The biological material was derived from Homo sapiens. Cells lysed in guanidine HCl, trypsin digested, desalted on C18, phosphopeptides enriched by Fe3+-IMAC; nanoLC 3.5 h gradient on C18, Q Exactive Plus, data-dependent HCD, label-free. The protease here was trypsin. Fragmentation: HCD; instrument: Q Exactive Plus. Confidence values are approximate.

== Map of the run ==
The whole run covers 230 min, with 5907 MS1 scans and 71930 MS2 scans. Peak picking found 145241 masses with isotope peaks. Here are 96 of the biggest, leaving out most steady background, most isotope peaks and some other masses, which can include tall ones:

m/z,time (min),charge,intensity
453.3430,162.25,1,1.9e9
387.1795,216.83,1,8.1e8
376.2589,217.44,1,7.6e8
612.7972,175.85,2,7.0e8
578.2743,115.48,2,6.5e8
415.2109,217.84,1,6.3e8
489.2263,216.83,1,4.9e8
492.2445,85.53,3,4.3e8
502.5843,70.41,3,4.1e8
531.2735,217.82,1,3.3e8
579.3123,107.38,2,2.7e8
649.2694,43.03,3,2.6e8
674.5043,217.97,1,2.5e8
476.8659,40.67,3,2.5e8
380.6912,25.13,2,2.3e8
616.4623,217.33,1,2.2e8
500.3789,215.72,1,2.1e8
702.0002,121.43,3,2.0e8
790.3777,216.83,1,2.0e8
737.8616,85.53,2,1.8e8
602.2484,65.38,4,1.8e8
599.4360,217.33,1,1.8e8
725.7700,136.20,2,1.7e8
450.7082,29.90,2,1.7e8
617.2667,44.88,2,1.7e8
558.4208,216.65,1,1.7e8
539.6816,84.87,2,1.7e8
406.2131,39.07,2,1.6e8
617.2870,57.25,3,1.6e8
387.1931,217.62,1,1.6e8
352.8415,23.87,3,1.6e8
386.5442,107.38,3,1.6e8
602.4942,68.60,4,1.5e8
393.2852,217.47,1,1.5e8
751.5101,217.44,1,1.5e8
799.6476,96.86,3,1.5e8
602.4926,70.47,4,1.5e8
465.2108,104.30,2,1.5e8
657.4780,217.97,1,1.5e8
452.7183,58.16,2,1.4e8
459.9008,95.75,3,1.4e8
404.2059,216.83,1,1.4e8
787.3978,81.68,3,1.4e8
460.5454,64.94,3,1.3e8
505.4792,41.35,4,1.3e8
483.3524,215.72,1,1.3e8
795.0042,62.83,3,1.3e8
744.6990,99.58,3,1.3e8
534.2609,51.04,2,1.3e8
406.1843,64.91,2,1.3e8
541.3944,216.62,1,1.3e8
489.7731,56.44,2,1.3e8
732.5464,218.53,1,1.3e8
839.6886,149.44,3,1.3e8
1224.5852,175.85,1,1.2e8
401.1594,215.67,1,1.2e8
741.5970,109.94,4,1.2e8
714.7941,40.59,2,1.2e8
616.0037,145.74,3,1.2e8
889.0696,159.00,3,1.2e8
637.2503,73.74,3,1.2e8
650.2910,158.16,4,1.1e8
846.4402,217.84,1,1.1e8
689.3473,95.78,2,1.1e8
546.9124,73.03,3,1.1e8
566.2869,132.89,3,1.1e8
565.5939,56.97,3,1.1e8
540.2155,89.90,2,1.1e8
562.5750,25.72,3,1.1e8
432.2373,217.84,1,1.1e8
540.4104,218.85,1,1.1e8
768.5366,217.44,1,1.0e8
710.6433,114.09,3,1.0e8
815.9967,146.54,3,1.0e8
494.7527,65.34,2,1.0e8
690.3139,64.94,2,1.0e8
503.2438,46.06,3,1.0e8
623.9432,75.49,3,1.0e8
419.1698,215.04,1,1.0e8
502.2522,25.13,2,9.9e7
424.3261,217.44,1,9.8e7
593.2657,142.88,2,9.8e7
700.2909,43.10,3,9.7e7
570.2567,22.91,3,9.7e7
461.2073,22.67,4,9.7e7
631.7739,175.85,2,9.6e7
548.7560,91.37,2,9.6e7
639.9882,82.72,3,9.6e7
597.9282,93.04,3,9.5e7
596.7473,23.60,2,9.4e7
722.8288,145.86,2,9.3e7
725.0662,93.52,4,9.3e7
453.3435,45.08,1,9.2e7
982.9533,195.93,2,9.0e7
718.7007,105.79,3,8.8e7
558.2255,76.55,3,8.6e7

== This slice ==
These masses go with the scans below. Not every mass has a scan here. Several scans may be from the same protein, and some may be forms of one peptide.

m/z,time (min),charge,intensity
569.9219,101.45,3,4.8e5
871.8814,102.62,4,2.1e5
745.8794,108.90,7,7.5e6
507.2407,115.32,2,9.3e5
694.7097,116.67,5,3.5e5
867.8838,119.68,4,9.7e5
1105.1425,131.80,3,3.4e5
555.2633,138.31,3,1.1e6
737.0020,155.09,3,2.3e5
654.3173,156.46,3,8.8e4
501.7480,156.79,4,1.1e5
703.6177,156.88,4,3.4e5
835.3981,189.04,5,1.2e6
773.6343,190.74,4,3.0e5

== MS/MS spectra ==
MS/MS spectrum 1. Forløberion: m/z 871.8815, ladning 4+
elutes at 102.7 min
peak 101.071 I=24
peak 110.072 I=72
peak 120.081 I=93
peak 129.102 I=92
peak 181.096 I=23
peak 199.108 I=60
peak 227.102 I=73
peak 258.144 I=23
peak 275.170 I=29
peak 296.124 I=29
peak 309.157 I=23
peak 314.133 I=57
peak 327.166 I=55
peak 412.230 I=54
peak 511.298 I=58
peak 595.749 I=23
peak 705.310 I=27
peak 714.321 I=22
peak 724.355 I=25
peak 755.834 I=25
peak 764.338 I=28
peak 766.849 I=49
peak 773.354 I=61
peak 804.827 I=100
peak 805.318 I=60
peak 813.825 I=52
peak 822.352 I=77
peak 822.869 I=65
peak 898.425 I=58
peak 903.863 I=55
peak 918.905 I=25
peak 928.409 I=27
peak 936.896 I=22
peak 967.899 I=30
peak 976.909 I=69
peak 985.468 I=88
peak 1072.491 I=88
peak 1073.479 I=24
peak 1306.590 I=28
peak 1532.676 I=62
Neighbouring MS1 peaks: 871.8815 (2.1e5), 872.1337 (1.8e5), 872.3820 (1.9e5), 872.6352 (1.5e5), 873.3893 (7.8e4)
Fragment matches:
275.170 → y2
412.230 → y3
511.298 → y4
898.425 → y8
985.468 → y9
1072.491 → y10
1306.590 → y12
1532.676 → y14
766.849 → y14(2+)
595.749 → b10(2+)
813.825 → b14(2+)
976.909 → b17(2+)
129.102 → y1-H2O
258.144 → y2-NH3
822.352 → y15-NH3(2+)
714.321 → b7-H3PO4
804.827 → b14-H2O(2+)
805.318 → b14-NH3(2+)
903.863 → b16-H2O(2+)
967.899 → b17-H2O(2+)
181.096 → internal-TP-H2O
199.108 → internal-TP
227.102 → internal-PE
296.124 → internal-PES-H2O
309.157 → internal-PTQ-H2O
314.133 → internal-PES
327.166 → internal-PTQ
101.071 → imm(Q)
110.072 → imm(H)
120.081 → imm(F)
Putative peptide: RTNSDS(ph)ALHQSTM(ox)TPTQPESFSSGSQDVHQK [0.40]; else RTNS(ph)DSALHQSTM(ox)TPTQPESFSSGSQDVHQK [0.35]; else RT(ph)NSDSALHQSTM(ox)TPTQPESFSSGSQDVHQK [0.15]
Positional isomers that this scan does not fully resolve.
Protein: CREB-regulated transcription coactivator 1 (CRTC1, Q6UUV9)

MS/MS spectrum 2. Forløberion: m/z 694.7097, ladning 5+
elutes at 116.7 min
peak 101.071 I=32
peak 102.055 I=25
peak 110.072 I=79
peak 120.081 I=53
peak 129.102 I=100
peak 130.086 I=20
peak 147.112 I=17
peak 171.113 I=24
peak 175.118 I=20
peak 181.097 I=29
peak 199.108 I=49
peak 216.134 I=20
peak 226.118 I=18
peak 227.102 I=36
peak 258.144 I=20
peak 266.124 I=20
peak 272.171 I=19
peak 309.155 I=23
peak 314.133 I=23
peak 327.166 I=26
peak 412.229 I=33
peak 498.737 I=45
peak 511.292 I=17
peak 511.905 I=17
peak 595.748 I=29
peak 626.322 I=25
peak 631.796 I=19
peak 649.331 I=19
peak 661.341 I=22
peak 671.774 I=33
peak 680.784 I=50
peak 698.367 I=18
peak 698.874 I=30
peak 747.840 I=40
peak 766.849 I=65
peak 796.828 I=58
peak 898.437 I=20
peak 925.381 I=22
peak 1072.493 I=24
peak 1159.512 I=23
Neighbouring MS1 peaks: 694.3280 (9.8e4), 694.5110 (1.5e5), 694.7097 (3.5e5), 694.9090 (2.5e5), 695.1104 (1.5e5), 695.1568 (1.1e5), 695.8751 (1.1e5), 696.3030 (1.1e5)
Fragment matches:
147.112 → y1
412.229 → y3
511.292 → y4
626.322 → y5
898.437 → y8
1072.493 → y10
766.849 → y14(2+)
925.381 → b8
595.748 → b10(2+)
129.102 → y1-H2O
130.086 → y1-NH3
258.144 → y2-NH3
680.784 → b12-H2O(2+)
796.828 → b14-H2O(2+)
171.113 → internal-TP-CO
181.097 → internal-TP-H2O
199.108 → internal-TP
226.118 → internal-QP
227.102 → internal-PE
266.124 → internal-HQ
309.155 → internal-PTQ-H2O
314.133 → internal-PES
327.166 → internal-PTQ
101.071 → imm(Q)
102.055 → imm(E)
110.072 → imm(H)
120.081 → imm(F)
Putative peptide: RTNSDS(ph)ALHQSTMTPTQPESFSSGSQDVHQK isolated at M+1 [0.40]; else RTNS(ph)DSALHQSTMTPTQPESFSSGSQDVHQK isolated at M+1 [0.30]; else RT(ph)NSDSALHQSTMTPTQPESFSSGSQDVHQK isolated at M+1 [0.15]
Positional isomers that this scan does not fully resolve.
Protein: CREB-regulated transcription coactivator 1 (CRTC1, Q6UUV9)

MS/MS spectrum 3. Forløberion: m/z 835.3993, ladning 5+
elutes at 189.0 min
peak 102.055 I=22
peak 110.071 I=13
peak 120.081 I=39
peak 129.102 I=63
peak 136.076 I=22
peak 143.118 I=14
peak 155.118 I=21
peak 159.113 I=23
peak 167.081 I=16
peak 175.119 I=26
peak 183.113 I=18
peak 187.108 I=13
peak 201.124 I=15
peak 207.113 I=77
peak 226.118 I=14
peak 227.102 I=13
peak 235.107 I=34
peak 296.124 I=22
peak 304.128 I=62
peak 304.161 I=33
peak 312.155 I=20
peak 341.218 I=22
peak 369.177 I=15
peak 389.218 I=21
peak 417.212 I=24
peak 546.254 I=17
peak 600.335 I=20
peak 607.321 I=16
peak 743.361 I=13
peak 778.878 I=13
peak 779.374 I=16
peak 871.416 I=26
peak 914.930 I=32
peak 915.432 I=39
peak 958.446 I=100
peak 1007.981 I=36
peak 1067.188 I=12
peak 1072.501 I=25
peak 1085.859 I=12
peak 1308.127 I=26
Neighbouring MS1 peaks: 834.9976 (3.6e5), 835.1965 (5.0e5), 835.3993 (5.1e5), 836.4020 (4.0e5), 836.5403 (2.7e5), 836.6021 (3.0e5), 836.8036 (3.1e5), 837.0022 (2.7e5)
Fragment matches: -
Putative peptide: no reliable match

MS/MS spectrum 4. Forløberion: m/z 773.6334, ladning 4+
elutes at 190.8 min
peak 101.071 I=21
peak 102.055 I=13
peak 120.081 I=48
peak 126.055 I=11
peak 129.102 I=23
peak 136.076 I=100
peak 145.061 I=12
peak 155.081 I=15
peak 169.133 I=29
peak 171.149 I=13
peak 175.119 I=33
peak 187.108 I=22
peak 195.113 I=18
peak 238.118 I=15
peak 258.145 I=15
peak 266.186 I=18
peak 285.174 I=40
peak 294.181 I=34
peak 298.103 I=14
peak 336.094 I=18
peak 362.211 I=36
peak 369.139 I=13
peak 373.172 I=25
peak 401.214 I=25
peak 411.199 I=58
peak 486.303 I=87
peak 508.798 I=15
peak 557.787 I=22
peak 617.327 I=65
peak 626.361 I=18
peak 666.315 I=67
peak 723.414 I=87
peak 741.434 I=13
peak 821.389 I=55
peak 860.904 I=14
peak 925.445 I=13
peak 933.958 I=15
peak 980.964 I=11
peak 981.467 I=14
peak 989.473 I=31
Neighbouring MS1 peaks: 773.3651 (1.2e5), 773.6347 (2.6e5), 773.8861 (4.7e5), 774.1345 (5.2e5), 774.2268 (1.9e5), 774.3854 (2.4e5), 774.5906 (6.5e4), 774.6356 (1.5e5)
Fragment matches:
175.119 → y1
486.303 → y4
821.389 → y7
411.199 → y7(2+)
557.787 → y10(2+)
145.061 → b2
258.145 → b3
373.172 → b4
925.445 → b17(2+)
989.473 → b18(2+)
285.174 → y5-H3PO4(2+)
626.361 → y6-H3PO4
723.414 → y7-H3PO4
362.211 → y7-H3PO4(2+)
508.798 → y10-H3PO4(2+)
980.964 → b18-NH3(2+)
155.081 → internal-PG
195.113 → internal-PP
294.181 → internal-PPV
336.094 → internal-PGT(ph)
101.071 → imm(Q)
102.055 → imm(E)
120.081 → imm(F)
981.467 → b18-NH3(2+) isotope
Putative peptide: SGIDFGSLLKKDNEESEQPPVPGT(ph)PTLR [0.90]
Protein: ATP-binding cassette sub-family C member 4 (ABCC4, O15439)

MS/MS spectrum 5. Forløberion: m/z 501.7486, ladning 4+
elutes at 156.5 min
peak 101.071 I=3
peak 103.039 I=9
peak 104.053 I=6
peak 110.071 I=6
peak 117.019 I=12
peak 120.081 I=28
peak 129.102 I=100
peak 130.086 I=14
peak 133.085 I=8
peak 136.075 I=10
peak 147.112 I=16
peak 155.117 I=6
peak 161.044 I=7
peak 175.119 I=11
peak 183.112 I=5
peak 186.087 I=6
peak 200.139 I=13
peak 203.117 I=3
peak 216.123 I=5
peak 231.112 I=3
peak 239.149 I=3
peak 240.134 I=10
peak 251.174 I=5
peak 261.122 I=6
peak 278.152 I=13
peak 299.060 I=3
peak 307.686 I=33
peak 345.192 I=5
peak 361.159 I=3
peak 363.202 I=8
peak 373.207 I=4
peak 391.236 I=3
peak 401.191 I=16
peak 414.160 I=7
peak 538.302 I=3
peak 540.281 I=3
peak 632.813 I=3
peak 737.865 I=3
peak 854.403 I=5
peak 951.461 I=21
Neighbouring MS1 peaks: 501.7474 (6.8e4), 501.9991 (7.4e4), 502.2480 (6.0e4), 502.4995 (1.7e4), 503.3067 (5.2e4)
Fragment matches:
147.112 → y1
278.152 → y2
391.236 → y3
538.302 → y4
854.403 → y8
951.461 → y9
540.281 → y10(2+)
200.139 → b2
363.202 → b3
632.813 → b12(2+)
129.102 → y1-H2O
130.086 → y1-NH3
261.122 → y2-NH3
183.112 → b2-NH3
345.192 → b3-H2O
414.160 → internal-PGGSD
101.071 → imm(Q)
104.053 → imm(M)
120.081 → imm(F)
136.075 → imm(Y)
Putative peptide: AKYPS(ph)LGQKPGGSDFLMK [0.99]
Protein: Alpha-endosulfine (ENSA, O43768)

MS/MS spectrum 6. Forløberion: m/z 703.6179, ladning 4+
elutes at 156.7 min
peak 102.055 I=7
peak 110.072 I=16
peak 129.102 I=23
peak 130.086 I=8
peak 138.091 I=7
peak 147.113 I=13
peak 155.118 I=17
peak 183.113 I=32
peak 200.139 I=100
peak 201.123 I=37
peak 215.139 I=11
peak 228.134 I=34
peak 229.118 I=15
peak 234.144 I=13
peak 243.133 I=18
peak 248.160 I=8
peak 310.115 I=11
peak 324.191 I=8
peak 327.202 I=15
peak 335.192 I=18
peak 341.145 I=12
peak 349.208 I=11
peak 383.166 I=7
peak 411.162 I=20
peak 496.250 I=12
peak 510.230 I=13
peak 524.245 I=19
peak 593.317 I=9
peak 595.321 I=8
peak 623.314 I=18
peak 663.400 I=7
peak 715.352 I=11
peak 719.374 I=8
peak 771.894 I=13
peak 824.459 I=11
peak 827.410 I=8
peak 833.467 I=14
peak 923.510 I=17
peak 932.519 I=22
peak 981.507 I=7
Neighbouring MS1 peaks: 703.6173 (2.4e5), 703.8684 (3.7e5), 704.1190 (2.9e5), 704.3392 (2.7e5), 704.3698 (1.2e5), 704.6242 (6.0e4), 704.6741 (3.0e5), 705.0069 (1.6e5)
Fragment matches:
147.113 → y1
234.144 → y2
335.192 → y3
981.507 → y17(2+)
228.134 → b2
327.202 → b3
129.102 → y1-H2O
130.086 → y1-NH3
663.400 → y12-H3PO4(2+)
833.467 → y15-H3PO4(2+)
932.519 → y17-H3PO4(2+)
200.139 → a2
183.113 → internal-VT-H2O
201.123 → internal-VT
229.118 → internal-DL
310.115 → internal-GDH
341.145 → internal-PQD
411.162 → internal-TGDH
110.072 → imm(H)
Putative peptide: NLVTGDHIPTPQDLPQRKS(ph)SLVTSK [0.45]; else NLVTGDHIPTPQDLPQRKSS(ph)LVTSK [0.45]
Positional isomers that this scan does not fully resolve.
Protein: Alpha-endosulfine (ENSA, O43768)

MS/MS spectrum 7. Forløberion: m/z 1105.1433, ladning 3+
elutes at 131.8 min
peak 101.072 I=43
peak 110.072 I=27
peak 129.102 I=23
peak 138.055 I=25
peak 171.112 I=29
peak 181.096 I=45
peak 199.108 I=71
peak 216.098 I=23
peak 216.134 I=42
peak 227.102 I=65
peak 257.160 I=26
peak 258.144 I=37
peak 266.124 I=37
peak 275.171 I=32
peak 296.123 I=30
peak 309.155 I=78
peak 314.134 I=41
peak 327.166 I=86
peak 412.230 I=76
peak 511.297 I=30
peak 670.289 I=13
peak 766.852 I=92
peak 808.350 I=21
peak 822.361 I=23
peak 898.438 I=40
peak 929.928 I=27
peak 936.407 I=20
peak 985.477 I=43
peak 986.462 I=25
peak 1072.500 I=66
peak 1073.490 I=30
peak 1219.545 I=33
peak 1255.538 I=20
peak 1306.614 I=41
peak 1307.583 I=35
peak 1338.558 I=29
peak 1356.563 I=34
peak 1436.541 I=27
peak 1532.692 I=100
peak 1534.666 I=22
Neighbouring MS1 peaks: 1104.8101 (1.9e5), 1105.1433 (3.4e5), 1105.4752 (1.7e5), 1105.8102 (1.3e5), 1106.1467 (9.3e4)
Fragment matches:
275.171 → y2
412.230 → y3
511.297 → y4
898.438 → y8
985.477 → y9
1072.500 → y10
1306.614 → y12
1532.692 → y14
766.852 → y14(2+)
929.928 → y17(2+)
216.098 → b2
129.102 → y1-H2O
257.160 → y2-H2O
258.144 → y2-NH3
822.361 → y15-NH3(2+)
808.350 → b8-H3PO4
936.407 → b9-H3PO4
1255.538 → b12-H3PO4
1436.541 → b13-H2O
1534.666 → b29-H3PO4(2+)
171.112 → internal-TP-CO
181.096 → internal-TP-H2O
199.108 → internal-TP
227.102 → internal-PE
266.124 → internal-HQ
296.123 → internal-PES-H2O
309.155 → internal-PTQ-H2O
314.134 → internal-PES
327.166 → internal-PTQ
101.072 → imm(Q)
110.072 → imm(H)
Putative peptide: TNSDS(ph)ALHQSTMTPTQPESFSSGSQDVHQK isolated at M+1 [0.40]; else TNS(ph)DSALHQSTMTPTQPESFSSGSQDVHQK isolated at M+1 [0.35]
Positional isomers that this scan does not fully resolve.
Protein: CREB-regulated transcription coactivator 1 (CRTC1, Q6UUV9), if the peptide is right

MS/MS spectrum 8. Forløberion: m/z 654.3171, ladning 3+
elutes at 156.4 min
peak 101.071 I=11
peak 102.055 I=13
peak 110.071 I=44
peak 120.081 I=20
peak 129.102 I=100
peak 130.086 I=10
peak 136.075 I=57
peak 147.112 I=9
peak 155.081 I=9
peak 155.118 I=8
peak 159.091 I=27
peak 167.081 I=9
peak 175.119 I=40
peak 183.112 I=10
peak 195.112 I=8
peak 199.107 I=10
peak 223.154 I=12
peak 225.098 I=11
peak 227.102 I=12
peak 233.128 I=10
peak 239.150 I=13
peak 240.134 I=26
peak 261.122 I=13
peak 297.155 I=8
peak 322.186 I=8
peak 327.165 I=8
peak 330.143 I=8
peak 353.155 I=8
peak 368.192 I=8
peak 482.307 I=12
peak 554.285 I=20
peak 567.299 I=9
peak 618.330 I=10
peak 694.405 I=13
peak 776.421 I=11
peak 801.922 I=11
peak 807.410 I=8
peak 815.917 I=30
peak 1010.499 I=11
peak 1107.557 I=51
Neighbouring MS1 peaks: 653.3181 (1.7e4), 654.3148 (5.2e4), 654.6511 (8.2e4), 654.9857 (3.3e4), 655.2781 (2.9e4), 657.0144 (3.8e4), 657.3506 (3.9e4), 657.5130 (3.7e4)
Fragment matches:
175.119 → y1
694.405 → y5
1010.499 → y9
1107.557 → y10
554.285 → y10(2+)
618.330 → y11(2+)
261.122 → b2
801.922 → y15-H3PO4(2+)
330.143 → b3-H3PO4
233.128 → a2
101.071 → imm(Q)
120.081 → imm(F)
136.075 → imm(Y)
Putative peptide: YPS(ph)LGQKPGGSDFLMKR [0.90]
Protein: Alpha-endosulfine (ENSA, O43768)

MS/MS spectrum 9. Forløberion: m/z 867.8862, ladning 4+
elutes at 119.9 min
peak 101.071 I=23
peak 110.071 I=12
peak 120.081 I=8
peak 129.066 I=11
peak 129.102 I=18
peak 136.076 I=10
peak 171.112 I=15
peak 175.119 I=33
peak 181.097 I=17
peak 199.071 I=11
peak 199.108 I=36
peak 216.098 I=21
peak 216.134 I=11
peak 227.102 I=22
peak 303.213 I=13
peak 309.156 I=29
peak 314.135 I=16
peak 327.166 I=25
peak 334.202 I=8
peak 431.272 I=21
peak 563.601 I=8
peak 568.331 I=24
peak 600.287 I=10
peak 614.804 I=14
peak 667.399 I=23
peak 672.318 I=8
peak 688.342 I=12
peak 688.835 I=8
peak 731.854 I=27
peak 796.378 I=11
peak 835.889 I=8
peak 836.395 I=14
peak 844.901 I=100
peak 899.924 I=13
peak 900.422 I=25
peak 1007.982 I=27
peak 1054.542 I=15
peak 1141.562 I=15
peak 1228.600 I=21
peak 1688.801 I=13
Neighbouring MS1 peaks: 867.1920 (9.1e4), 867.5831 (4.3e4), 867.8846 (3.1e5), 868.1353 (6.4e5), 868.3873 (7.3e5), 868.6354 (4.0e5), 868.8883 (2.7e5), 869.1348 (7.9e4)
Fragment matches:
175.119 → y1
303.213 → y2
431.272 → y3
568.331 → y4
667.399 → y5
334.202 → y5(2+)
1054.542 → y9
1141.562 → y10
1228.600 → y11
614.804 → y11(2+)
688.342 → y12(2+)
731.854 → y13(2+)
796.378 → y14(2+)
1688.801 → y15
844.901 → y15(2+)
563.601 → y15(3+)
1007.982 → y18(2+)
672.318 → y18(3+)
216.098 → b2
835.889 → y15-H2O(2+)
836.395 → y15-NH3(2+)
899.924 → y16-H2O(2+)
900.422 → y16-NH3(2+)
199.071 → b2-NH3
171.112 → internal-PT-CO
181.097 → internal-PT-H2O
199.108 → internal-PT
227.102 → internal-PE
309.156 → internal-PTQ-H2O
314.135 → internal-PES
327.166 → internal-PTQ
101.071 → imm(Q)
110.071 → imm(H)
120.081 → imm(F)
Putative peptide: TNSDSALHQSTMT(ph)PTQPESFSSGSQDVHQKR [0.30]; else TNSDS(ph)ALHQSTMTPTQPESFSSGSQDVHQKR [0.15]; else TNSDSALHQS(ph)TMTPTQPESFSSGSQDVHQKR [0.15]; else TNS(ph)DSALHQSTMTPTQPESFSSGSQDVHQKR [0.15]
Positional isomers that this scan does not fully resolve.
Protein: CREB-regulated transcription coactivator 1 (CRTC1, Q6UUV9), if the peptide is right

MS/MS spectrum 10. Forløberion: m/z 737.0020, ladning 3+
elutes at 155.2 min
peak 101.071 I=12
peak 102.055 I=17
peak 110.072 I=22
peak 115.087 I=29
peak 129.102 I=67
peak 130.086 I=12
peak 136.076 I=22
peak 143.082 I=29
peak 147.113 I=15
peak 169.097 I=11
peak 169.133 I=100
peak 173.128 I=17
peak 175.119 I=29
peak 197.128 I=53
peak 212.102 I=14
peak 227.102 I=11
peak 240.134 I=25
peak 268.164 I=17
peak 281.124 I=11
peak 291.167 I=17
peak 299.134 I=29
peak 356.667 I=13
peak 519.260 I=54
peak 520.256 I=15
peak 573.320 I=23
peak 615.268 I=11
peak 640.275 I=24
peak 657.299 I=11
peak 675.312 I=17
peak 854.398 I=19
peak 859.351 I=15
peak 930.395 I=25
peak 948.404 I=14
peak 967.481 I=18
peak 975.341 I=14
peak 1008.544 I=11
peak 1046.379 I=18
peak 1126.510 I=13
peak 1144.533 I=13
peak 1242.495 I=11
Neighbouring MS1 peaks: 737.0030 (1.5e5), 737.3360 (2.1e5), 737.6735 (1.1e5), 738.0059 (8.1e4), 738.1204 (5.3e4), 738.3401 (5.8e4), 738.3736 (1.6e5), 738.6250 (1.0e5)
Fragment matches:
147.113 → y1
291.167 → y3
519.260 → y5
975.341 → y9
1046.379 → y10
1242.495 → y12
143.082 → b2
615.268 → b7
854.398 → b10
967.481 → b11
129.102 → y1-H2O
130.086 → y1-NH3
675.312 → y7-H3PO4
948.404 → y10-H3PO4
1144.533 → y12-H3PO4
212.102 → b3-H2O
299.134 → b4-H2O
115.087 → a2
240.134 → internal-PAA
268.164 → internal-PVA
Putative peptide: AASSPSNPAALPVASDSS(ph)PMGSK [0.70]; else AASSPSNPAALPVASDS(ph)SPMGSK [0.20]
Positional isomers that this scan does not fully resolve.
Protein: Retinoic acid-induced protein 1 (RAI1, Q7Z5J4)

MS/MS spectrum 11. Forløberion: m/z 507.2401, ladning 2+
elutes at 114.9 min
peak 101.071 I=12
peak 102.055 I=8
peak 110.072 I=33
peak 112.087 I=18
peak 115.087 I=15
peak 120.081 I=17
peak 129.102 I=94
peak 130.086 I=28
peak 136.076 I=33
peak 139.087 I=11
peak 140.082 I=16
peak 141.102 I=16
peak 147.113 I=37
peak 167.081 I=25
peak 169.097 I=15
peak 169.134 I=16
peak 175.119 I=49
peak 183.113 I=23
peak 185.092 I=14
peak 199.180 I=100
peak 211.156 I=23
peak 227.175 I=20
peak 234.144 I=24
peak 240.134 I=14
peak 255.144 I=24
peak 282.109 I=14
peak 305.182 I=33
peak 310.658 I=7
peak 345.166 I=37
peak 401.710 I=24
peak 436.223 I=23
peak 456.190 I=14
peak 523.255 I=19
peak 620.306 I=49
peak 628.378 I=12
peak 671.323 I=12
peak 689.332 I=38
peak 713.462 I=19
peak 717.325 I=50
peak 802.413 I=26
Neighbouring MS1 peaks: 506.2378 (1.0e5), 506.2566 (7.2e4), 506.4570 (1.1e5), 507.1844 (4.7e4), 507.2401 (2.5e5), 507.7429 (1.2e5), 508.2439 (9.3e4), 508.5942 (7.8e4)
Fragment matches:
147.113 → y1
234.144 → y2
305.182 → y3
436.223 → y4
523.255 → y5
620.306 → y6
310.658 → y6(2+)
227.175 → b2
129.102 → y1-H2O
130.086 → y1-NH3
689.332 → y7-H3PO4
345.166 → y7-H3PO4(2+)
802.413 → y8-H3PO4
401.710 → y8-H3PO4(2+)
199.180 → a2
167.081 → internal-PS-H2O
185.092 → internal-PS
Putative peptide: ILS(ph)PSMASK [0.99]
Protein: Transforming acidic coiled-coil-containing protein 3 (TACC3, Q9Y6A5)

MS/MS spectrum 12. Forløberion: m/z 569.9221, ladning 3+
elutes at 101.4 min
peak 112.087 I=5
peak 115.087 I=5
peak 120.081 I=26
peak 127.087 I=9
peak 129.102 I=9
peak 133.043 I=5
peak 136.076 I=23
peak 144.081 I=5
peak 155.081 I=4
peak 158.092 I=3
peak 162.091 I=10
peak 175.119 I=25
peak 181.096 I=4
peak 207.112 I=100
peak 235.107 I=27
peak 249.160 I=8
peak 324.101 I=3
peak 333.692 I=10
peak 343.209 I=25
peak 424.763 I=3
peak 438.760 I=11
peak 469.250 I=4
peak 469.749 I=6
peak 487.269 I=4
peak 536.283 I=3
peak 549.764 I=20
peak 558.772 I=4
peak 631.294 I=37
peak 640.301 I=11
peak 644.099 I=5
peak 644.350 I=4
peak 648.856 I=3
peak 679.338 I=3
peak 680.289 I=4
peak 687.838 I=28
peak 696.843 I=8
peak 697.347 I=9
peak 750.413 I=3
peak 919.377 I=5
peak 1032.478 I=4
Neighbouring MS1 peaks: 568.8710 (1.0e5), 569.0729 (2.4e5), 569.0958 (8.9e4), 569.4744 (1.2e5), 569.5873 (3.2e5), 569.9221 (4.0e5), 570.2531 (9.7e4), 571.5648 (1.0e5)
Fragment matches:
175.119 → y1
343.209 → y3
680.289 → y11(2+)
235.107 → b2
158.092 → y1-NH3
469.250 → y5-H3PO4
469.749 → y9-H3PO4(2+)
549.764 → y10-H3PO4(2+)
631.294 → y11-H3PO4(2+)
687.838 → y12-H3PO4(2+)
207.112 → a2
324.101 → internal-YC(cam)
112.087 → imm(R-NH3)
120.081 → imm(F)
133.043 → imm(C(cam))
136.076 → imm(Y)
Putative peptide: SFLYC(cam)NQARGS(ph)PAR isolated at M+1 [0.90]
Protein: Retinoic acid-induced protein 1 (RAI1, Q7Z5J4)

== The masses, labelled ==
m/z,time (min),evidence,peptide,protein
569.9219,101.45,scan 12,SFLYC(cam)NQARGS(ph)PAR isolated at M+1,RAI1
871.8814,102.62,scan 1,RTNSDS(ph)ALHQSTM(ox)TPTQPESFSSGSQDVHQK (site uncertain),CRTC1
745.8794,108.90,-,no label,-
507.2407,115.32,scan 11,ILS(ph)PSMASK,TACC3
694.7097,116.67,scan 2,RTNSDS(ph)ALHQSTMTPTQPESFSSGSQDVHQK isolated at M+1 (site uncertain),CRTC1
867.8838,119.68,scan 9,TNSDSALHQSTMT(ph)PTQPESFSSGSQDVHQKR (only a guess),"CRTC1, if the peptide is right"
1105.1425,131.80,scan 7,TNSDS(ph)ALHQSTMTPTQPESFSSGSQDVHQK isolated at M+1 (only a guess),"CRTC1, if the peptide is right"
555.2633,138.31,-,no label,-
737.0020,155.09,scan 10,AASSPSNPAALPVASDSS(ph)PMGSK (site uncertain),RAI1
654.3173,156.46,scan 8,YPS(ph)LGQKPGGSDFLMKR,ENSA
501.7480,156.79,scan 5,AKYPS(ph)LGQKPGGSDFLMK,ENSA
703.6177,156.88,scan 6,NLVTGDHIPTPQDLPQRKS(ph)SLVTSK (site uncertain),ENSA
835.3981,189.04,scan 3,no label,-
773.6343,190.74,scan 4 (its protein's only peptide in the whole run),SGIDFGSLLKKDNEESEQPPVPGT(ph)PTLR,ABCC4 (rests on one peptide)

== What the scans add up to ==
- Scans 5, 6 and 8: 3 peptides of Alpha-endosulfine (ENSA, O43768). These scans cover residues 39-57 and 90-114 of its 121 residues.
- Scans 10 and 12: 2 peptides of Retinoic acid-induced protein 1 (RAI1, Q7Z5J4). These scans cover residues 528-541 and 1105-1127 of its 1906 residues.